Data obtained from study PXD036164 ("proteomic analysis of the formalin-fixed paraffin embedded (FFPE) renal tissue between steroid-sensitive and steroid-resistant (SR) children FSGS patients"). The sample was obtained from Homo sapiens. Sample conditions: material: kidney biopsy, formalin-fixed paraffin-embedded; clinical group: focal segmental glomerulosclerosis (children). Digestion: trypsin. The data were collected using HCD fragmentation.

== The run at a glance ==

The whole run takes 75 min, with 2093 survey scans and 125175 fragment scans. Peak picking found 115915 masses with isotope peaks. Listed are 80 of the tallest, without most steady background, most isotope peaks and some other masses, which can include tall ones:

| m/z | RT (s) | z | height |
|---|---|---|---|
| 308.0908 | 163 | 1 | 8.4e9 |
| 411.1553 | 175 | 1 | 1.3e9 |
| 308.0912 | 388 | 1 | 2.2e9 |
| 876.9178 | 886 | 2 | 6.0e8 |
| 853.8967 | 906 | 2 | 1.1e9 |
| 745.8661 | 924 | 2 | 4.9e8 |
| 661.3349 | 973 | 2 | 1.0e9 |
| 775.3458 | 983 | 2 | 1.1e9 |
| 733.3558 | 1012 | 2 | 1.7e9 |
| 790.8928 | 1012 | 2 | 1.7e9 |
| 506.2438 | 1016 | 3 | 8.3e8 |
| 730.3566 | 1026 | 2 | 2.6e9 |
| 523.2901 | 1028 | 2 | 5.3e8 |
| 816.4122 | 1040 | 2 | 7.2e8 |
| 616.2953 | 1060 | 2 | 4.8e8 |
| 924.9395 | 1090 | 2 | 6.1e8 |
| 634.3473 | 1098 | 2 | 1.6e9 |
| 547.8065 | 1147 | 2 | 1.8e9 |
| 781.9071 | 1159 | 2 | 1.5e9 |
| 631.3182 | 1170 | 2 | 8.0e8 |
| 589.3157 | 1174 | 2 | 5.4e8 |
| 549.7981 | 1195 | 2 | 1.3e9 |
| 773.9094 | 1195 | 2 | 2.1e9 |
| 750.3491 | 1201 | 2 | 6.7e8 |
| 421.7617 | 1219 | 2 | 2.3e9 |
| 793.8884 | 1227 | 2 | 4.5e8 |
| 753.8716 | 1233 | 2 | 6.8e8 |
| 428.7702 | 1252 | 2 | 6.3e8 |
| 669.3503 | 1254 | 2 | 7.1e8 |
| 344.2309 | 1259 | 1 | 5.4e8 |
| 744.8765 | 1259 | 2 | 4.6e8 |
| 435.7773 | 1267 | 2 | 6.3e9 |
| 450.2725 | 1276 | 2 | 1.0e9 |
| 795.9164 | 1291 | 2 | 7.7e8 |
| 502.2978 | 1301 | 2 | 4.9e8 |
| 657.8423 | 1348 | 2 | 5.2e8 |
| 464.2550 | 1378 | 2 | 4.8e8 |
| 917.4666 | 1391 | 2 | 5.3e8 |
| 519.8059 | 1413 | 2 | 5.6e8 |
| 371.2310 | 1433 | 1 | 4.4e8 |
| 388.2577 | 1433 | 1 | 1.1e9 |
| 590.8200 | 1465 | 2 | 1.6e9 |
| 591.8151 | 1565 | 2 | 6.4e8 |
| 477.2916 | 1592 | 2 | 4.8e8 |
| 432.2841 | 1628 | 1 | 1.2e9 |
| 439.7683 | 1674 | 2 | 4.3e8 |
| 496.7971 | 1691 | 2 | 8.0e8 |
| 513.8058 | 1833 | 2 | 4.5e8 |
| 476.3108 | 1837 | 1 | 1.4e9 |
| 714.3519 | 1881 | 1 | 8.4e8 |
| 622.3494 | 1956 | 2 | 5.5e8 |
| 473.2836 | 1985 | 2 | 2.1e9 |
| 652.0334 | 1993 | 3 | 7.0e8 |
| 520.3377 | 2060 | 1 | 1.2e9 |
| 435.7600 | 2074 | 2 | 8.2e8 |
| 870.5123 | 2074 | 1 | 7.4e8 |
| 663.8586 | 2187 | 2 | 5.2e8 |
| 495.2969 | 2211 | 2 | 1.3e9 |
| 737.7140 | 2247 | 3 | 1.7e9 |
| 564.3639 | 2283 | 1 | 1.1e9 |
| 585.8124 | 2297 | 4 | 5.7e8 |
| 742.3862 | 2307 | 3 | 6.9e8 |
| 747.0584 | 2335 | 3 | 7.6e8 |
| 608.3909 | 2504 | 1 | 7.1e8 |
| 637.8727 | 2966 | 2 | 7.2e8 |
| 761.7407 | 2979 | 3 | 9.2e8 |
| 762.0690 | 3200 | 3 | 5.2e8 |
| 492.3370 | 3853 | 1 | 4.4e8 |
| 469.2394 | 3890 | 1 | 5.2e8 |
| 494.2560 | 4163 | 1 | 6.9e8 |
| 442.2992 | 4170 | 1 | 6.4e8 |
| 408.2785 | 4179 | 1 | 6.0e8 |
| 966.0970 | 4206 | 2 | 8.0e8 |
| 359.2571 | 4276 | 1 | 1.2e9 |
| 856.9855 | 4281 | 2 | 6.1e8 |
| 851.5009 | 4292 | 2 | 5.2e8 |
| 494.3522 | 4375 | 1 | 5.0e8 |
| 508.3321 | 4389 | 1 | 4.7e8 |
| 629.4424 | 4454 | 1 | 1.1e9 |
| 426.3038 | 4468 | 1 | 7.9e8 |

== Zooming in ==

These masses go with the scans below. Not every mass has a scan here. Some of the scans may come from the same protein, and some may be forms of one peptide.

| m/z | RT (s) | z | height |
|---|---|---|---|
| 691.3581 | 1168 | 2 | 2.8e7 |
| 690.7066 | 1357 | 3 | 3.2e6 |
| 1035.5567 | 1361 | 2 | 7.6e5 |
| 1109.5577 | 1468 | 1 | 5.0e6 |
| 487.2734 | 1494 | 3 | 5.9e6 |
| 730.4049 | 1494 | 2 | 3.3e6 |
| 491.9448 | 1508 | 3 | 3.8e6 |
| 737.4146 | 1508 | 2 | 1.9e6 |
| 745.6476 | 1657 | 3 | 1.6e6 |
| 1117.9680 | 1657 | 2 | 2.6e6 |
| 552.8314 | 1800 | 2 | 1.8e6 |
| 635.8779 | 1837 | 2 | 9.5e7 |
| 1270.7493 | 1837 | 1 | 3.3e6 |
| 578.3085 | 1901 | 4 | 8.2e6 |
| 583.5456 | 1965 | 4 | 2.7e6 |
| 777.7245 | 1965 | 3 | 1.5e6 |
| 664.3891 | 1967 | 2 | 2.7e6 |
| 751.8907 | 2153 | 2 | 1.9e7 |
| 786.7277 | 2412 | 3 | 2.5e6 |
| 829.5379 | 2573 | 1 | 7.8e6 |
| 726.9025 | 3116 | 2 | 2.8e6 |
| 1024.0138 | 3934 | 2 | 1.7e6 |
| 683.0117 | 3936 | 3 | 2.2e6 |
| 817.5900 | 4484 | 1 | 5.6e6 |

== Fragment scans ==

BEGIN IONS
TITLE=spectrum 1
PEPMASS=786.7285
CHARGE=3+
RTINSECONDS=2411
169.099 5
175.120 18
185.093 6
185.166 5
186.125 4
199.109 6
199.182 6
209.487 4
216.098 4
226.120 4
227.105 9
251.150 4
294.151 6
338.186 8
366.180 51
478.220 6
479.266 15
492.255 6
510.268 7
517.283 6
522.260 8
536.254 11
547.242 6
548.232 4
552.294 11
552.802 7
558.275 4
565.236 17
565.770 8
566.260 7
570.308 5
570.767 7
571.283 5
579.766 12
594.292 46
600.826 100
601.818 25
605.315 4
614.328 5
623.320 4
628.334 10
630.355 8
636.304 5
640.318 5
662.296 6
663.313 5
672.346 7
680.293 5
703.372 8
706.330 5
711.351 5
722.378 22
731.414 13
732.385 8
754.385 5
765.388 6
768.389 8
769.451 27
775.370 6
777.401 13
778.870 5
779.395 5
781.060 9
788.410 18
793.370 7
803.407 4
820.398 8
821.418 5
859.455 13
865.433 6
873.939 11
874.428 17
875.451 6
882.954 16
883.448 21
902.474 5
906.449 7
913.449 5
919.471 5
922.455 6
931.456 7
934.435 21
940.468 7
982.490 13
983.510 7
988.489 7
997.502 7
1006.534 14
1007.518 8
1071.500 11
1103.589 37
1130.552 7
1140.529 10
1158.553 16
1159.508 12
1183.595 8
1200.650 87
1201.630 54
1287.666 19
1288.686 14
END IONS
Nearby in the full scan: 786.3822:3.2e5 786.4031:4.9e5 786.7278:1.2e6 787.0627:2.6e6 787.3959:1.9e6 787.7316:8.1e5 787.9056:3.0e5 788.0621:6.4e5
Peak annotations:
* 175.12 = y1
* 517.28 = y4
* 630.36 = y5
* 731.41 = y6
* 859.46 = y7
* 1006.53 = y8
* 1103.59 = y9
* 552.29 = y9++
* 1200.65 = y10
* 600.83 = y10++
* 1287.67 = y11
* 882.95 = y15++
* 940.47 = y16++
* 366.18 = b3
* 479.27 = b4
* 594.29 = b5
* 820.40 = b7
* 934.44 = b8
* 1071.50 = b9
* 536.25 = b9++
* 579.77 = b10++
* 1183.60 = y10-NH3
* 873.94 = y15-H2O++
* 874.43 = y15-NH3++
* 931.46 = y16-H2O++
* 988.49 = y17-NH3++
* 1140.53 = b10-H2O
* 570.77 = b10-H2O++
* 338.19 = a3
* 781.06 = precursor-NH3+++
* 185.09 = internal SP
* 199.11 = internal PE-CO
* 227.11 = internal PE
* 251.15 = internal LH
* 565.24 = internal PENHS
* 662.30 = internal PENHSP
Putative peptide: (fo)-SLHLDPENHSPPFQTINVER (0.85)
From: Low-density lipoprotein receptor-related protein 2 (LRP2, P98164)

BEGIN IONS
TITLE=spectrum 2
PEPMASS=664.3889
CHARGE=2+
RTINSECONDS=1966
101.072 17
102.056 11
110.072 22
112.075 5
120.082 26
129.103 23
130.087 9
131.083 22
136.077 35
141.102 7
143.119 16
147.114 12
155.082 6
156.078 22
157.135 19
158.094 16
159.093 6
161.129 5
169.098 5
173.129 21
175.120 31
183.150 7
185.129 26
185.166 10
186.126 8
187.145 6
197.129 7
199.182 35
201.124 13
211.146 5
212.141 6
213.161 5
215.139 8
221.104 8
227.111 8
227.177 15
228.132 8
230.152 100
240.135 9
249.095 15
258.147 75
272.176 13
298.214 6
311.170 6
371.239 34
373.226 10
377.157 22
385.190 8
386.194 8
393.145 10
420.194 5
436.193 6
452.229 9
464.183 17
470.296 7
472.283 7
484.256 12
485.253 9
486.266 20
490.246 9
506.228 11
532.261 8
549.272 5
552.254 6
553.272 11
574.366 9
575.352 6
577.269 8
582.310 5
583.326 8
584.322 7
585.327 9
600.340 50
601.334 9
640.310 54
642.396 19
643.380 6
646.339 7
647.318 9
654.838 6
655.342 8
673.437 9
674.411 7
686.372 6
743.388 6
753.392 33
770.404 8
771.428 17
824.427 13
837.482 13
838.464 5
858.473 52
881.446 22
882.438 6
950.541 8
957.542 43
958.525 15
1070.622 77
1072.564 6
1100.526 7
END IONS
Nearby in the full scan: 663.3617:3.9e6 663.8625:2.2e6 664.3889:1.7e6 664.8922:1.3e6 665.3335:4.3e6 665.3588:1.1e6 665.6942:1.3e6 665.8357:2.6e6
Peak annotations:
* 175.12 = y1
* 272.18 = y2
* 373.23 = y3
* 472.28 = y4
* 642.40 = y6
* 771.43 = y7
* 858.47 = y8
* 957.54 = y9
* 1070.62 = y10
* 258.15 = b2
* 470.30 = b4
* 686.37 = b6
* 743.39 = b7
* 158.09 = y1-NH3
* 240.14 = b2-H2O
* 838.46 = b8-H2O
* 131.08 = a1
* 230.15 = a2
* 102.06 = E immonium
Putative peptide: (cam)-TVLVSEGIVTPR (0.50)
From: Low-density lipoprotein receptor-related protein 2 (LRP2, P98164), if the peptide is right

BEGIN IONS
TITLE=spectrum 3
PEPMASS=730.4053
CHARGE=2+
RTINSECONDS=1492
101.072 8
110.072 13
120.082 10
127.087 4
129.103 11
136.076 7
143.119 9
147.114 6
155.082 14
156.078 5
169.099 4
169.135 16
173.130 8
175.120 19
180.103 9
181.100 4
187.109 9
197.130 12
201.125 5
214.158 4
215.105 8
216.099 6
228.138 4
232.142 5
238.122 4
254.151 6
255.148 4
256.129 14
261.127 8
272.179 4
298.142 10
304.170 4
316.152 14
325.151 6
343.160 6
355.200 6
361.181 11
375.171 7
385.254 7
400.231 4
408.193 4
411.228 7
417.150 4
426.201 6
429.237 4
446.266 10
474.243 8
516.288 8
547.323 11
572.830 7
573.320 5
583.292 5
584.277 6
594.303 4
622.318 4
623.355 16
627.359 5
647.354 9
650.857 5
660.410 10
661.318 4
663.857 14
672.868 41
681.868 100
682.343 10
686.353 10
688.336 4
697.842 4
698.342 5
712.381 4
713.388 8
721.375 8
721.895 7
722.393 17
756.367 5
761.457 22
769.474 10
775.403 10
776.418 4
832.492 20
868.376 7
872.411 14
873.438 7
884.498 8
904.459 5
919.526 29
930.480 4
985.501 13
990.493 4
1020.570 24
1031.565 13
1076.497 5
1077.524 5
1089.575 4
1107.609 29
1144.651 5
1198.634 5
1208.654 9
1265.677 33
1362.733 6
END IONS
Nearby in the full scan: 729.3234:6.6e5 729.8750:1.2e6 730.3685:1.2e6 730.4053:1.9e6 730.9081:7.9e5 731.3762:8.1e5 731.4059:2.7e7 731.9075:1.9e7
Peak annotations:
* 175.12 = y1
* 400.23 = y3
* 627.36 = y5
* 769.47 = y6
* 884.50 = y7
* 1031.57 = y8
* 516.29 = y8++
* 1144.65 = y9
* 572.83 = y9++
* 623.36 = y10++
* 215.11 = b2
* 316.15 = b3
* 429.24 = b4
* 255.15 = y2-NH3
* 298.14 = b3-H2O
* 411.23 = b4-H2O
* 187.11 = a2
* 721.90 = precursor-NH3++
* 101.07 = Q immonium
* 120.08 = F immonium
Putative peptide: DVTIFDK(me)QVQPR (0.90)
From: Low-density lipoprotein receptor-related protein 2 (LRP2, P98164)

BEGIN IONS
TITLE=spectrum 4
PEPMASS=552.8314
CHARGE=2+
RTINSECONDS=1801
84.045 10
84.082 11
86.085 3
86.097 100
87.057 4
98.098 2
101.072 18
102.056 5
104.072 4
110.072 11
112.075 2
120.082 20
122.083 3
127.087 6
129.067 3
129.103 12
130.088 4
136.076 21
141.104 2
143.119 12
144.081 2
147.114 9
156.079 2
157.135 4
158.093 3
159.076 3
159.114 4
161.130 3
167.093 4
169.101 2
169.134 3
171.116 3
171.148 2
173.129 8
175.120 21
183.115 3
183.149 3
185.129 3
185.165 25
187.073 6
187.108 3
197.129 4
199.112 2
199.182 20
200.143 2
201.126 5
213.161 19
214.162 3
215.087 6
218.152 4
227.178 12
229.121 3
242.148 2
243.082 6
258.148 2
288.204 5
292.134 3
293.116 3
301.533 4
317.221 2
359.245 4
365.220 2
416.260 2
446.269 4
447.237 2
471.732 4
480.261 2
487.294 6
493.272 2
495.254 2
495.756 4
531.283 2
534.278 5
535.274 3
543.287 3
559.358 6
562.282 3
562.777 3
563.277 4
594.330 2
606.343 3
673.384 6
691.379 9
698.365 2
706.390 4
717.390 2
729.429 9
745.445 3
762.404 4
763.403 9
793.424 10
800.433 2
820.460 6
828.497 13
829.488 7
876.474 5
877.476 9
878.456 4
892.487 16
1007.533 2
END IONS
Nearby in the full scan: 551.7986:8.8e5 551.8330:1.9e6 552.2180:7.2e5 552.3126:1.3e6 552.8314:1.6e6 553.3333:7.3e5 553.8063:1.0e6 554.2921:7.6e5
Peak annotations:
* 175.12 = y1
* 288.20 = y2
* 359.25 = y3
* 446.27 = y4
* 559.36 = y5
* 706.39 = y6
* 793.42 = y7
* 892.49 = y8
* 213.16 = b2
* 158.09 = y1-NH3
* 729.43 = y7-CH4SO
* 828.50 = y8-CH4SO
* 185.17 = a2
* 86.10 = L/I immonium
* 214.16 = b2 iso1
Putative peptide: IVVSM(ox)LSAIR (0.99)
From: Low-density lipoprotein receptor-related protein 2 (LRP2, P98164)

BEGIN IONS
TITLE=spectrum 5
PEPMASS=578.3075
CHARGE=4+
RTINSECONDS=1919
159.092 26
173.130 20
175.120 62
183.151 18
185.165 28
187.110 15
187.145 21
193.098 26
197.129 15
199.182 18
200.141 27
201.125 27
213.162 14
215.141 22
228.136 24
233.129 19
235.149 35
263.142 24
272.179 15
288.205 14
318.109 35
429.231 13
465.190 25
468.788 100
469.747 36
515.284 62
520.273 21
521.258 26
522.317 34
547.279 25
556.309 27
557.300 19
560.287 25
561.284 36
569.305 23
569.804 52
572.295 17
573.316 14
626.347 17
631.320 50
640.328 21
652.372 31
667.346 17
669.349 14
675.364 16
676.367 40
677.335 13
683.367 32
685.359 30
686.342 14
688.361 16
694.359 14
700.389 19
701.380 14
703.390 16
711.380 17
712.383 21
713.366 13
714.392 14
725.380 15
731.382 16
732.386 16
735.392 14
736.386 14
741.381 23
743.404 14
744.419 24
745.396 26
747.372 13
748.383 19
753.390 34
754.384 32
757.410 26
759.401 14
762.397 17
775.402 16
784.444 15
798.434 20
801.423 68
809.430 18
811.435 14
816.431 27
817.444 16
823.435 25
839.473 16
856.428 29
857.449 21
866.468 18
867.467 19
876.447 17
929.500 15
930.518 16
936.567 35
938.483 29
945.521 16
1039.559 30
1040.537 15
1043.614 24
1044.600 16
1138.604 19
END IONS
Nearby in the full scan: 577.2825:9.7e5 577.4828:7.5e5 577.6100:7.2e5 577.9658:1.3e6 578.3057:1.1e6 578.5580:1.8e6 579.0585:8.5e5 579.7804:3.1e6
Peak annotations:
* 175.12 = y1
* 631.32 = y6
* 801.42 = y8
* 938.48 = y9
* 469.75 = y9++
* 520.27 = y10++
* 1138.60 = y11
* 569.80 = y11++
* 626.35 = y12++
* 683.37 = y13++
* 685.36 = b7
* 798.43 = b8
* 561.28 = y11-NH3++
* 667.35 = b7-H2O
* 521.26 = b10-H2O++
* 228.14 = internal GIG
Putative peptide: IKPDGSSLM(ox)NIVTHGIGENGVR (0.90)
From: Low-density lipoprotein receptor-related protein 2 (LRP2, P98164)

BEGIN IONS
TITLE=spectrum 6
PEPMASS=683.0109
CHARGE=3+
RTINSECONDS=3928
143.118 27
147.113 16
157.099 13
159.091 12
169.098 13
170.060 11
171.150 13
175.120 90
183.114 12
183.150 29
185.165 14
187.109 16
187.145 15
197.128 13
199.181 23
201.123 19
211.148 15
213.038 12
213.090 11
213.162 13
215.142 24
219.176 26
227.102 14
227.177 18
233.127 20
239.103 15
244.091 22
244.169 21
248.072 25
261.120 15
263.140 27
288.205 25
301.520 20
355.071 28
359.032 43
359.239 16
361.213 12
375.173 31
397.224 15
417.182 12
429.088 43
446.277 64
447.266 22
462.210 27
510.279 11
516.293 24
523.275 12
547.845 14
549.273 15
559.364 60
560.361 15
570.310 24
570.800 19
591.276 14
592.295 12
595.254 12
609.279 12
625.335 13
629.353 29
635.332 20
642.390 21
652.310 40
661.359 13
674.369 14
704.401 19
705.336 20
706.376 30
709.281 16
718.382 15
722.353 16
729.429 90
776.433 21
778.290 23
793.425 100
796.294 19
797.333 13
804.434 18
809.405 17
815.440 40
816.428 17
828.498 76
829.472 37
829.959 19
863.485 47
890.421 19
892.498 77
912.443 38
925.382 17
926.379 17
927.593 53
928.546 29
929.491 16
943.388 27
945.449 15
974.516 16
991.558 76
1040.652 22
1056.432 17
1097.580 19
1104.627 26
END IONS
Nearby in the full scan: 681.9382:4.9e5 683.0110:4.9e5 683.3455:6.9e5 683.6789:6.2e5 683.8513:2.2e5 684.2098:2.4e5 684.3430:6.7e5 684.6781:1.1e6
Compared with scan 4, this peptide measures about 942.36 Da heavier. Shared peaks include scan 4's y1, y2, y3, y4, y5, y7 and y8.
Peak annotations:
* 175.12 = y1
* 288.21 = y2
* 359.24 = y3
* 446.28 = y4
* 559.36 = y5
* 793.43 = y7
* 892.50 = y8
* 991.56 = y9
* 1104.63 = y10
* 248.07 = b2
* 796.29 = b7
* 1056.43 = b9
* 729.43 = y7-CH4SO
* 828.50 = y8-CH4SO
* 974.52 = y9-NH3
* 1040.65 = y10-CH4SO
* 661.36 = y12-NH3++
* 718.38 = y13-NH3++
* 778.29 = b7-H2O
* 722.35 = internal PYNSFI
Putative peptide: SC(cam)SPYNSFIVVSM(ox)LSAIR (0.99)
From: Low-density lipoprotein receptor-related protein 2 (LRP2, P98164)

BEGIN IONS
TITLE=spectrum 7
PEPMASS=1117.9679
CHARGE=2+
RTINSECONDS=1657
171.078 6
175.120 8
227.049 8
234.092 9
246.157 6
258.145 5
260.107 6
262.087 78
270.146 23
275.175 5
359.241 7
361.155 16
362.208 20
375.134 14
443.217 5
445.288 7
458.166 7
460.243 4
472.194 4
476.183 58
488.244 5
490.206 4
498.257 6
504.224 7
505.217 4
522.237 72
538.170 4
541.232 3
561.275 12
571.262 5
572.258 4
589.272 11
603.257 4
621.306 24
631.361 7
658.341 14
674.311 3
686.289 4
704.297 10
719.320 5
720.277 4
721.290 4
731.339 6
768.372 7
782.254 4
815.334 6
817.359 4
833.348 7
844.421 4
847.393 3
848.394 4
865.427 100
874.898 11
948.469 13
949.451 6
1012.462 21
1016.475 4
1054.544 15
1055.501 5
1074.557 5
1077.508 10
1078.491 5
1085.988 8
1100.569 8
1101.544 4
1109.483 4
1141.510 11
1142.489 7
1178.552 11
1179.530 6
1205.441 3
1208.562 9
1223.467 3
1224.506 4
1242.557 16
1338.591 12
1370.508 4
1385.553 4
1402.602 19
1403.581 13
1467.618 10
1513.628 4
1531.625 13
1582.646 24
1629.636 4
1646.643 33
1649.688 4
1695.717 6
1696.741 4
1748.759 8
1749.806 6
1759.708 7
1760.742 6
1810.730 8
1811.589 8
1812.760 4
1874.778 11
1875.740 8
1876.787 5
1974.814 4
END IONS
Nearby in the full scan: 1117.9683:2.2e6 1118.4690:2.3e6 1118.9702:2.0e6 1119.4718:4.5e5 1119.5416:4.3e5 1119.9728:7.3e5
Peak annotations:
* 275.18 = y2
* 362.21 = y3
* 522.24 = y4
* 621.31 = y5
* 768.37 = y6
* 865.43 = y7
* 1012.46 = y8
* 1141.51 = y9
* 571.26 = y9++
* 1242.56 = y10
* 1402.60 = y11
* 1531.63 = y12
* 1646.64 = y13
* 1759.71 = y14
* 1874.78 = y15
* 262.09 = b2
* 361.16 = b3
* 476.18 = b4
* 589.27 = b5
* 704.30 = b6
* 833.35 = b7
* 1223.47 = b10
* 1370.51 = b11
* 258.15 = y2-NH3
* 504.22 = y4-H2O
* 505.22 = y4-NH3
* 848.39 = y7-NH3
* 948.47 = y8-CH4SO
* 1077.51 = y9-CH4SO
* 1178.55 = y10-CH4SO
* 1338.59 = y11-CH4SO
* 1385.55 = y11-NH3
* 1513.63 = y12-H2O
* 1629.64 = y13-NH3
* 458.17 = b4-H2O
* 686.29 = b6-H2O
* 815.33 = b7-H2O
* 1205.44 = b10-H2O
* 1649.69 = b14-CH4SO
* 234.09 = a2
* 561.28 = a5
* 260.11 = internal C(cam)V
* 375.13 = internal C(cam)VD
* 443.22 = internal VDID
* 538.17 = internal C(cam)TEM(ox)
* 719.32 = internal PFVC(cam)SQ
Putative peptide: TC(cam)VDIDEC(cam)TEM(ox)PFVC(cam)SQK (0.99)
From: Low-density lipoprotein receptor-related protein 2 (LRP2, P98164)

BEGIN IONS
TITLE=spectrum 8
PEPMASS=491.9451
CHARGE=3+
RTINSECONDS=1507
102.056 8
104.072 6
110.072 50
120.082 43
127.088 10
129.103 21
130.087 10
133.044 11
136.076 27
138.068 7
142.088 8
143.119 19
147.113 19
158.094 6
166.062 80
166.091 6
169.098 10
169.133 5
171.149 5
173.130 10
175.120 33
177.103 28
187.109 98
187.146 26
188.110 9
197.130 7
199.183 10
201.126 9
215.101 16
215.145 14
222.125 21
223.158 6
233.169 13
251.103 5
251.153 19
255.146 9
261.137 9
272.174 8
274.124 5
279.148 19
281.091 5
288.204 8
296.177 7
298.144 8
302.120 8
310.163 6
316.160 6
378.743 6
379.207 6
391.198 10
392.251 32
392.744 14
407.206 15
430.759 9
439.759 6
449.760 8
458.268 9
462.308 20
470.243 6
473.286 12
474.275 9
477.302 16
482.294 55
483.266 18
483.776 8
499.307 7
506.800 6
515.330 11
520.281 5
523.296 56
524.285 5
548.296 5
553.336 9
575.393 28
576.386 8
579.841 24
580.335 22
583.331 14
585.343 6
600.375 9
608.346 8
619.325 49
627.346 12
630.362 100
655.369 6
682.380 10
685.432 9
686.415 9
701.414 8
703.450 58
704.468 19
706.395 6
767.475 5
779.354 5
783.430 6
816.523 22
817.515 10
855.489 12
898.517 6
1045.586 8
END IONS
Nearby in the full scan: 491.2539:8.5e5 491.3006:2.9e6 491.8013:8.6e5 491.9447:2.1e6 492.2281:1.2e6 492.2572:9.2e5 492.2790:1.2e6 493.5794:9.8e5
Relative to scan 3, this peptide measures about 14.02 Da heavier. Shared peaks include that scan's b2 and y1. Shifted by that mass, divided by the ion's charge: scan 3's y7 to 898.52, y8 to 1045.59, y8++ to 523.30, y9++ to 579.84, y10++ to 630.36.
Peak annotations:
* 175.12 = y1
* 272.17 = y2
* 499.31 = y4
* 392.25 = y6++
* 898.52 = y7
* 449.76 = y7++
* 1045.59 = y8
* 523.30 = y8++
* 579.84 = y9++
* 630.36 = y10++
* 215.10 = b2
* 158.09 = y1-NH3
* 255.15 = y2-NH3
* 298.14 = b3-H2O
* 187.11 = a2
* 120.08 = F immonium
Putative peptide: DVTIFDK(me2)QVQPR (0.85)
From: Low-density lipoprotein receptor-related protein 2 (LRP2, P98164)

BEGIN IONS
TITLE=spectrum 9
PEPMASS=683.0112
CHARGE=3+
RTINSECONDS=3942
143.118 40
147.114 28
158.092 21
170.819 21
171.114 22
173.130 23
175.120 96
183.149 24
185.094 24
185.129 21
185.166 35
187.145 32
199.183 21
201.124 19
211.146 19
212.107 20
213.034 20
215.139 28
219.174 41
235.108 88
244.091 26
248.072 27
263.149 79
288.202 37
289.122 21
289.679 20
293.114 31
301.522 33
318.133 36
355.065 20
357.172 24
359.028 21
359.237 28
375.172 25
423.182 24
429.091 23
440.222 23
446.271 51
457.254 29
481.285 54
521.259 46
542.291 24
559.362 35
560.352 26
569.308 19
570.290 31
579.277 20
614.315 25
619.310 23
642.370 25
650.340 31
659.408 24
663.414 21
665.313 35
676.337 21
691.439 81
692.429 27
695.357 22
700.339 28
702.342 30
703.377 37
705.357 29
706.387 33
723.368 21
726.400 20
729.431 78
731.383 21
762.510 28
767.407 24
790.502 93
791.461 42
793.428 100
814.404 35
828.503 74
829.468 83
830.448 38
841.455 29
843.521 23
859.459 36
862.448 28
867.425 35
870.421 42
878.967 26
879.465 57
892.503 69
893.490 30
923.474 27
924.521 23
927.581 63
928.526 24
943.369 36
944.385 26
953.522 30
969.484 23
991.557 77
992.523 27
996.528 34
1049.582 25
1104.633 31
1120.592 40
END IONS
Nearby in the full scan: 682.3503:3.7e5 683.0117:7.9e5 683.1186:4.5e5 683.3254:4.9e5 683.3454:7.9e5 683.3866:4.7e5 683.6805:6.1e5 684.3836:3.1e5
Same precursor as scan 6 and at about the same time. Shared peaks include scan 6's y2, y3, y4, y5, y7, y8, y9 and y10.
Peak annotations:
* 175.12 = y1
* 288.20 = y2
* 359.24 = y3
* 446.27 = y4
* 559.36 = y5
* 706.39 = y6
* 793.43 = y7
* 892.50 = y8
* 991.56 = y9
* 1104.63 = y10
* 248.07 = b2
* 943.37 = b8
* 158.09 = y1-NH3
* 729.43 = y7-CH4SO
Putative peptide: SC(cam)SPYNSFIVVSM(ox)LSAIR (0.99)
From: Low-density lipoprotein receptor-related protein 2 (LRP2, P98164)

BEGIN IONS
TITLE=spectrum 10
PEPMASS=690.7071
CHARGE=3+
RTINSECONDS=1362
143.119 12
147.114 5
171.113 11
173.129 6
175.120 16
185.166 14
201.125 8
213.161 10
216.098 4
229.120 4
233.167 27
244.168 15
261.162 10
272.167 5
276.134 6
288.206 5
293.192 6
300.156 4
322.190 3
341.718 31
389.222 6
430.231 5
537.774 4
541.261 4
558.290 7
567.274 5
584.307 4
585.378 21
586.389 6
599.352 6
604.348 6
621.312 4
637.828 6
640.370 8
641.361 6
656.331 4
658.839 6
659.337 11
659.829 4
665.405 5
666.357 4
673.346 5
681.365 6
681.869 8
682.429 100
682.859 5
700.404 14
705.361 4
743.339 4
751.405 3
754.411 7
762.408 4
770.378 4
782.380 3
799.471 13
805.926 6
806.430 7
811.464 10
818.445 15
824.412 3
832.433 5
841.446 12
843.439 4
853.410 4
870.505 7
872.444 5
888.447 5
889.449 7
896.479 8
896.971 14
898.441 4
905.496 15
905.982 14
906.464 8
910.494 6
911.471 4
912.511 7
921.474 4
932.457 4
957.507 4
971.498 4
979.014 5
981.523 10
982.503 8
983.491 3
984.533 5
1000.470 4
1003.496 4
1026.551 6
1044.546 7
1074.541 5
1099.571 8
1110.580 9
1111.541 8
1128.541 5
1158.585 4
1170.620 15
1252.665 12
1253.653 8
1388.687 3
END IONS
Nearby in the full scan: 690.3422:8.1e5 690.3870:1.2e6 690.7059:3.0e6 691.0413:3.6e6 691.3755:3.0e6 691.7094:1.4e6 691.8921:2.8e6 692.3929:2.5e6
Peak annotations:
* 175.12 = y1
* 288.21 = y2
* 585.38 = y5
* 293.19 = y5++
* 682.43 = y6
* 341.72 = y6++
* 811.46 = y7
* 912.51 = y8
* 1026.55 = y9
* 1252.67 = y11
* 762.41 = y13++
* 805.93 = y14++
* 841.45 = y15++
* 979.01 = y17++
* 261.16 = b2
* 389.22 = b3
* 818.45 = b7
* 1044.55 = b9
* 1158.59 = b10
* 1388.69 = b12
* 665.41 = y6-NH3
* 832.43 = y15-H2O++
* 896.48 = y16-H2O++
* 896.97 = y16-NH3++
* 621.31 = b11-H2O++
* 233.17 = a2
* 173.13 = internal TV-CO
* 185.17 = internal VI-CO
* 201.13 = internal TV
* 213.16 = internal VI
* 216.10 = internal NT
* 276.13 = internal FQ
* 430.23 = internal ASK(me)E
* 806.43 = y14++ iso1
Putative peptide: IFQASK(me)EPENTEPPTVIR (0.65); or IFQASKE(me)PENTEPPTVIR (0.25)
From: Low-density lipoprotein receptor-related protein 2 (LRP2, P98164)

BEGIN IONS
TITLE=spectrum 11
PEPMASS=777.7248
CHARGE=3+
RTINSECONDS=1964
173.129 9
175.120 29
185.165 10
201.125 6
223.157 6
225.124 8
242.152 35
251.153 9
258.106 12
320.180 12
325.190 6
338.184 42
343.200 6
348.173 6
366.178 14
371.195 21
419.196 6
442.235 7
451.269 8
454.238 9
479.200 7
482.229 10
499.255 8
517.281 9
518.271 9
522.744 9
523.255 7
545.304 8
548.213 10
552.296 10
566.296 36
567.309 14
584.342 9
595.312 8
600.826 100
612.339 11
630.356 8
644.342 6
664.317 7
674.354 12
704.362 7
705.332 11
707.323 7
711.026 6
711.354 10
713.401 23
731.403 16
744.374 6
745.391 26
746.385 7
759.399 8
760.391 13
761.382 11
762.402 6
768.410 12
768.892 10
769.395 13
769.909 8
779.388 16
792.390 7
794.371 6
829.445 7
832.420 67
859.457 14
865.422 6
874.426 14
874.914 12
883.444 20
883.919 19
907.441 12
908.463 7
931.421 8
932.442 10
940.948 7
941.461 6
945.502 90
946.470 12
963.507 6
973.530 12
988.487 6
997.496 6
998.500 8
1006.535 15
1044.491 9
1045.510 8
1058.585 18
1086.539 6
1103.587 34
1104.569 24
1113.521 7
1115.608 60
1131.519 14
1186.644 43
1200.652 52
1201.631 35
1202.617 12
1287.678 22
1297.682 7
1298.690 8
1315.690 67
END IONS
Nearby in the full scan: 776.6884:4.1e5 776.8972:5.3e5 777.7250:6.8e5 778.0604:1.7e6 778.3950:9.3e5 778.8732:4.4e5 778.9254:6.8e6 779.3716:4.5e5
Against scan 1, the neutral mass is about 27.01 Da lighter. The peaks in common include scan 1's y6, y7, y8, y9, y9++, y10, y10++ and y11. Shifted by that mass, divided by the ion's charge: that scan's b9 to 1044.49, b9++ to 522.74.
Peak annotations:
* 175.12 = y1
* 517.28 = y4
* 630.36 = y5
* 731.40 = y6
* 859.46 = y7
* 1006.54 = y8
* 1103.59 = y9
* 552.30 = y9++
* 1200.65 = y10
* 600.83 = y10++
* 1287.68 = y11
* 644.34 = y11++
* 883.44 = y15++
* 940.95 = y16++
* 997.50 = y17++
* 201.13 = b2
* 338.18 = b3
* 451.27 = b4
* 566.30 = b5
* 792.39 = b7
* 1044.49 = b9
* 522.74 = b9++
* 1131.52 = b10
* 499.26 = y4-H2O
* 612.34 = y5-H2O
* 713.40 = y6-H2O
* 704.36 = y12-NH3++
* 761.38 = y13-H2O++
* 874.43 = y15-H2O++
* 874.91 = y15-NH3++
* 932.44 = y16-NH3++
* 988.49 = y17-H2O++
* 320.18 = b3-H2O
* 1113.52 = b10-H2O
* 173.13 = a2
* 325.19 = internal QTI-H2O
* 343.20 = internal QTI
* 366.18 = internal HLD
Putative peptide: SLHLDPEN(deam)HSPPFQTINVER (0.95)
From: Low-density lipoprotein receptor-related protein 2 (LRP2, P98164)

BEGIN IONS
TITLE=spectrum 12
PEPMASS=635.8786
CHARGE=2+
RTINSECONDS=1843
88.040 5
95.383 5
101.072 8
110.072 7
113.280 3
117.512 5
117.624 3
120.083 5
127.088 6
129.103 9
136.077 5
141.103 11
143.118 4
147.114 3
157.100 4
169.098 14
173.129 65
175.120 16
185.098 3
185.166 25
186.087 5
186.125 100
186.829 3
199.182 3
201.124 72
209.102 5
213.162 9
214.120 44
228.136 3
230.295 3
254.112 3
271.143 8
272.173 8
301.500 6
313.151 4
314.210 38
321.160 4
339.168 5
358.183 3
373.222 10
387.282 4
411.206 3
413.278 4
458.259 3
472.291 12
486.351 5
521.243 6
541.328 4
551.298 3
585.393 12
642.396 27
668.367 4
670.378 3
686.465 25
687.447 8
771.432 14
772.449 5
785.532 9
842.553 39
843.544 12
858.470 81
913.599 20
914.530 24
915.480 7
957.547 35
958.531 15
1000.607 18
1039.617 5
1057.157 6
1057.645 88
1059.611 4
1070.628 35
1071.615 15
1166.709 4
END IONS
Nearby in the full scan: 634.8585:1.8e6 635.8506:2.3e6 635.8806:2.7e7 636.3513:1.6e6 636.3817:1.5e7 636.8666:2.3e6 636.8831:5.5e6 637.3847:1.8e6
Peak annotations:
* 175.12 = y1
* 272.17 = y2
* 373.22 = y3
* 472.29 = y4
* 642.40 = y6
* 771.43 = y7
* 858.47 = y8
* 957.55 = y9
* 1070.63 = y10
* 201.12 = b2
* 314.21 = b3
* 413.28 = b4
* 668.37 = b7-H2O
* 173.13 = a2
Putative peptide: TVLVSEGIVTPR (0.99)
From: Low-density lipoprotein receptor-related protein 2 (LRP2, P98164)

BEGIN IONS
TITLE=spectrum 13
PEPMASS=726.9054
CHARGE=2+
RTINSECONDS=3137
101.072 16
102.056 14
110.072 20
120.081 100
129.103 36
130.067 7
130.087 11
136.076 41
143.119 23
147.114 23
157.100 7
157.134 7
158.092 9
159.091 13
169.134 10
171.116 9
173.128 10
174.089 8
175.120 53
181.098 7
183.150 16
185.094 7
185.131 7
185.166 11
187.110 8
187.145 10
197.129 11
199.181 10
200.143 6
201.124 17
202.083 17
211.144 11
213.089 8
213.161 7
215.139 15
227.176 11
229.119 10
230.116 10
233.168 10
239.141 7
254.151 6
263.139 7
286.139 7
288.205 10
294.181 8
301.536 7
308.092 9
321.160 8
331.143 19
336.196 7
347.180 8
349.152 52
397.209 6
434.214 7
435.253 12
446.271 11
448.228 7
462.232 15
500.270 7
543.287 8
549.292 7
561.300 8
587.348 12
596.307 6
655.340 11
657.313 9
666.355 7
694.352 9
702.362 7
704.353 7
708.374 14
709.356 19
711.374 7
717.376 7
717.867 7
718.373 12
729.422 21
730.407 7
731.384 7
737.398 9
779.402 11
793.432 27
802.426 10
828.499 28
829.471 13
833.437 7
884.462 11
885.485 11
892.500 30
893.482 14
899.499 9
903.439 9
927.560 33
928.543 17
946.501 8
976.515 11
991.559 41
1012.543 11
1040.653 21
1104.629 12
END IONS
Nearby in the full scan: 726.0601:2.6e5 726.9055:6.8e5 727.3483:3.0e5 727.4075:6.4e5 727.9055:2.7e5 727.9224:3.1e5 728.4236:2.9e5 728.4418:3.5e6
Against scan 4, this peptide measures about 348.15 Da heavier. Shared peaks include that scan's y1, y2, y4, y7 and y8. Shifted by that mass: that scan's b2 to 561.30 (b5 here).
Peak annotations:
* 175.12 = y1
* 288.21 = y2
* 446.27 = y4
* 793.43 = y7
* 397.21 = y7++
* 892.50 = y8
* 991.56 = y9
* 1104.63 = y10
* 202.08 = b2
* 349.15 = b3
* 462.23 = b4
* 561.30 = b5
* 158.09 = y1-NH3
* 729.42 = y7-CH4SO
* 828.50 = y8-CH4SO
* 927.56 = y9-CH4SO
* 1040.65 = y10-CH4SO
* 331.14 = b3-H2O
* 543.29 = b5-H2O
* 174.09 = a2
* 321.16 = a3
* 718.37 = precursor-NH3++
* 120.08 = F immonium
Putative peptide: NSFIVVSM(ox)LSAIR (0.99)
From: Low-density lipoprotein receptor-related protein 2 (LRP2, P98164)

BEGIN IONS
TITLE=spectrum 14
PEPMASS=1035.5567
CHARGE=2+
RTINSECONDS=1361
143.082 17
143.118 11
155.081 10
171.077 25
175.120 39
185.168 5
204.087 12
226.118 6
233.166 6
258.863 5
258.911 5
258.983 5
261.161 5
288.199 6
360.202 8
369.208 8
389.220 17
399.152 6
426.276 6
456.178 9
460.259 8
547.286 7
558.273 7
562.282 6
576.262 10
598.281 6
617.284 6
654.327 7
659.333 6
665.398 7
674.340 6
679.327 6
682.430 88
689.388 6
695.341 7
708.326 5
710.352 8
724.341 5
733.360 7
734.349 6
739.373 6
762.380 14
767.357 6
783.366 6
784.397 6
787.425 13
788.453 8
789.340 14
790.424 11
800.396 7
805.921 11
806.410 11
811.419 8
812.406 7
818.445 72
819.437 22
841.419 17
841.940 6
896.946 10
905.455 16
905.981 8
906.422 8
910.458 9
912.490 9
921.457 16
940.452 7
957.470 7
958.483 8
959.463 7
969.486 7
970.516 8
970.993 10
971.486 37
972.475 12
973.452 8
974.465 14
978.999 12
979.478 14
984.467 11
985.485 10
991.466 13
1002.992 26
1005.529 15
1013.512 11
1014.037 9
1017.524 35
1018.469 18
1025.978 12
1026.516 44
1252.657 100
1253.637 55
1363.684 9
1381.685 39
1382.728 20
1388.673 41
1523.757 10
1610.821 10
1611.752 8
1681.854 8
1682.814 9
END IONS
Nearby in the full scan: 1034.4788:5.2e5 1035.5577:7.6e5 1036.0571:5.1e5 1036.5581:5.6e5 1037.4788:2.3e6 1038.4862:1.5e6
Peak annotations:
* 175.12 = y1
* 288.20 = y2
* 682.43 = y6
* 1252.66 = y11
* 1381.69 = y12
* 1610.82 = y14
* 805.92 = y14++
* 1681.85 = y15
* 905.46 = y16++
* 979.00 = y17++
* 261.16 = b2
* 389.22 = b3
* 460.26 = b4
* 547.29 = b5
* 689.39 = b6
* 818.45 = b7
* 1388.67 = b12
* 665.40 = y6-NH3
* 1363.68 = y12-H2O
* 896.95 = y16-NH3++
* 1026.52 = b9-H2O
* 734.35 = b13-H2O++
* 783.37 = b14-NH3++
* 233.17 = a2
Putative peptide: IFQASK(me)EPENTEPPTVIR (0.90)
From: Low-density lipoprotein receptor-related protein 2 (LRP2, P98164)

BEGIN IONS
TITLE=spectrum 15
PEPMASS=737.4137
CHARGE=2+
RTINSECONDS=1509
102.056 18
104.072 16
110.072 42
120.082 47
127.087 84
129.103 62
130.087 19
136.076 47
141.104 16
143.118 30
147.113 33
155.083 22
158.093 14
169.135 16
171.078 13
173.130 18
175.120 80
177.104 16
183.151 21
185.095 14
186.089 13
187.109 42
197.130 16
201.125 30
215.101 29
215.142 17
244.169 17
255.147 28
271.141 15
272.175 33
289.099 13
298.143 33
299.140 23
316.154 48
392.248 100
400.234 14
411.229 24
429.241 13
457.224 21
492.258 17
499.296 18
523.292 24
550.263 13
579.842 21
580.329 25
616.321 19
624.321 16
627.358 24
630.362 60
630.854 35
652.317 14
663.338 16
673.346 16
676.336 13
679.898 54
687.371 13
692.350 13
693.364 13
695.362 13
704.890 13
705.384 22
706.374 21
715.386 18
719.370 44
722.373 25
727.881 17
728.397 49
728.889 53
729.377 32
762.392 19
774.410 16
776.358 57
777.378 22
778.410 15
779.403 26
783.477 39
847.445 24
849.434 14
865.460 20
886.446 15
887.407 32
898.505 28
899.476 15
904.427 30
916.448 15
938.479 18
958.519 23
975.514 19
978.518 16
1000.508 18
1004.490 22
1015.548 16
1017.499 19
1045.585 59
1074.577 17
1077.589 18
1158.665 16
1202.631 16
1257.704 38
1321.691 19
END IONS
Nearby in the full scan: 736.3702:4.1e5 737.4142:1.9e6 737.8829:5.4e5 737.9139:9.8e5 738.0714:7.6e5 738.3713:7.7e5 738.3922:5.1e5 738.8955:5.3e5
Same neutral mass as scan 8, in a different charge state and at about the same time. Recurring here: scan 8's y2, y4, y6++, y7, y8, y8++, y9++ and y10++.
Peak annotations:
* 175.12 = y1
* 272.18 = y2
* 400.23 = y3
* 499.30 = y4
* 627.36 = y5
* 783.48 = y6
* 392.25 = y6++
* 898.51 = y7
* 1045.59 = y8
* 523.29 = y8++
* 1158.67 = y9
* 579.84 = y9++
* 630.36 = y10++
* 679.90 = y11++
* 215.10 = b2
* 316.15 = b3
* 429.24 = b4
* 847.45 = b7
* 975.51 = b8
* 1074.58 = b9
* 1202.63 = b10
* 158.09 = y1-NH3
* 255.15 = y2-NH3
* 298.14 = b3-H2O
* 411.23 = b4-H2O
* 187.11 = a2
* 728.40 = precursor-H2O++
* 728.89 = precursor-NH3++
* 120.08 = F immonium
Putative peptide: DVTIFDK(me2)QVQPR (0.90)
From: Low-density lipoprotein receptor-related protein 2 (LRP2, P98164)

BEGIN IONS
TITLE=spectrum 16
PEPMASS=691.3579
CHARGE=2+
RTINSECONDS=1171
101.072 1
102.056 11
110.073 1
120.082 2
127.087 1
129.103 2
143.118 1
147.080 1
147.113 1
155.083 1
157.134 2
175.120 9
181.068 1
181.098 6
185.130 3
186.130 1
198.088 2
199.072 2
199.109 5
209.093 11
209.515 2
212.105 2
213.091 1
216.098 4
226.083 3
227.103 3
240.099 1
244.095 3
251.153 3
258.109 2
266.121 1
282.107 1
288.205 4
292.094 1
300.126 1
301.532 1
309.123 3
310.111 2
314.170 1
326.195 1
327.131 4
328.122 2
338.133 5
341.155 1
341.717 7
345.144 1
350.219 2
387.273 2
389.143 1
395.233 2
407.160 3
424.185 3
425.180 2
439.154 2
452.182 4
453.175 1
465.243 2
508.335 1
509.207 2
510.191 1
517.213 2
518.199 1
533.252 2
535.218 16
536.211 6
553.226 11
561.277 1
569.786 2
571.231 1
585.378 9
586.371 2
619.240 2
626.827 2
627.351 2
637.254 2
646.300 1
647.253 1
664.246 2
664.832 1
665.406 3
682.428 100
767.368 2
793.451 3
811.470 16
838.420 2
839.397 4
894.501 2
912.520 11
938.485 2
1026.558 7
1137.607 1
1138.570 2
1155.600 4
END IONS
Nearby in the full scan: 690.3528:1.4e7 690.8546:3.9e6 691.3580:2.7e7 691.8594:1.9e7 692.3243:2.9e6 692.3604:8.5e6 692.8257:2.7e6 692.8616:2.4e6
Relative to scan 14, this peptide measures about 688.40 Da lighter. The peaks in common include that scan's y1, y2 and y6.
Peak annotations:
* 175.12 = y1
* 288.21 = y2
* 387.27 = y3
* 585.38 = y5
* 682.43 = y6
* 341.72 = y6++
* 811.47 = y7
* 912.52 = y8
* 1026.56 = y9
* 1155.60 = y10
* 626.83 = y11++
* 227.10 = b2
* 571.23 = b5
* 665.41 = y6-NH3
* 793.45 = y7-H2O
* 894.50 = y8-H2O
* 1137.61 = y10-H2O
* 1138.57 = y10-NH3
* 569.79 = y10-NH3++
* 209.09 = b2-H2O
* 338.13 = b3-H2O
* 452.18 = b4-H2O
* 553.23 = b5-H2O
* 102.06 = a1
* 199.11 = a2
* 198.09 = internal NT-H2O
* 216.10 = internal NT
* 226.08 = internal EN-H2O
* 244.10 = internal EN
* 327.13 = internal ENT-H2O
* 345.14 = internal ENT
* 395.23 = internal PPTV
Putative peptide: EPENTEPPTVIR (0.99)
From: Low-density lipoprotein receptor-related protein 2 (LRP2, P98164)

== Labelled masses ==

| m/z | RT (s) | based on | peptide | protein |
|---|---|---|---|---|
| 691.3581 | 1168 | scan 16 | EPENTEPPTVIR | LRP2 |
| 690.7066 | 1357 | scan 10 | IFQASK(me)EPENTEPPTVIR (site uncertain) | LRP2 |
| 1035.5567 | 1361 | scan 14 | IFQASK(me)EPENTEPPTVIR | LRP2 |
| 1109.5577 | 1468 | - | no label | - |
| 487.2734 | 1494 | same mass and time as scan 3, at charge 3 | DVTIFDK(me)QVQPR | LRP2 |
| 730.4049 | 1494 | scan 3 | DVTIFDK(me)QVQPR | LRP2 |
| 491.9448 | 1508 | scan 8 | DVTIFDK(me2)QVQPR | LRP2 |
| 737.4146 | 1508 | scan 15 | DVTIFDK(me2)QVQPR | LRP2 |
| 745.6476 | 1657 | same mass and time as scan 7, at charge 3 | TC(cam)VDIDEC(cam)TEM(ox)PFVC(cam)SQK | LRP2 |
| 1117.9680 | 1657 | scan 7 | TC(cam)VDIDEC(cam)TEM(ox)PFVC(cam)SQK | LRP2 |
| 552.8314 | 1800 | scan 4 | IVVSM(ox)LSAIR | LRP2 |
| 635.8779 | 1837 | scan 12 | TVLVSEGIVTPR | LRP2 |
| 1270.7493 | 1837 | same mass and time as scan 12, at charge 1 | TVLVSEGIVTPR | LRP2 |
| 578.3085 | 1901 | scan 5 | IKPDGSSLM(ox)NIVTHGIGENGVR | LRP2 |
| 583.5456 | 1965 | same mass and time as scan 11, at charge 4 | SLHLDPEN(deam)HSPPFQTINVER | LRP2 |
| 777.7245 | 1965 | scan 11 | SLHLDPEN(deam)HSPPFQTINVER | LRP2 |
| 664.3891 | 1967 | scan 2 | (cam)-TVLVSEGIVTPR (uncertain) | LRP2, if the peptide is right |
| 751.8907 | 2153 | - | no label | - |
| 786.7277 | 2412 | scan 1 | (fo)-SLHLDPENHSPPFQTINVER | LRP2 |
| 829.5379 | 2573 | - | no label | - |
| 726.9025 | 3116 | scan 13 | NSFIVVSM(ox)LSAIR | LRP2 |
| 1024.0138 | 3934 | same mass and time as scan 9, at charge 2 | SC(cam)SPYNSFIVVSM(ox)LSAIR | LRP2 |
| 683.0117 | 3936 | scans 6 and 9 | SC(cam)SPYNSFIVVSM(ox)LSAIR | LRP2 |
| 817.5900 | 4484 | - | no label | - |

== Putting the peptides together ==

- Scans 1, 3, 4, 5, 6, 7, 8, 9, 10, 11, 12, 13, 14, 15 and 16: 10 peptides of Low-density lipoprotein receptor-related protein 2 (LRP2, P98164). These scans cover residues 2057-2074, 2127-2148, 2226-2237, 2300-2317, 2325-2336, 2400-2419 and 3149-3166 of its 4655 residues. Scan 2 may belong here too.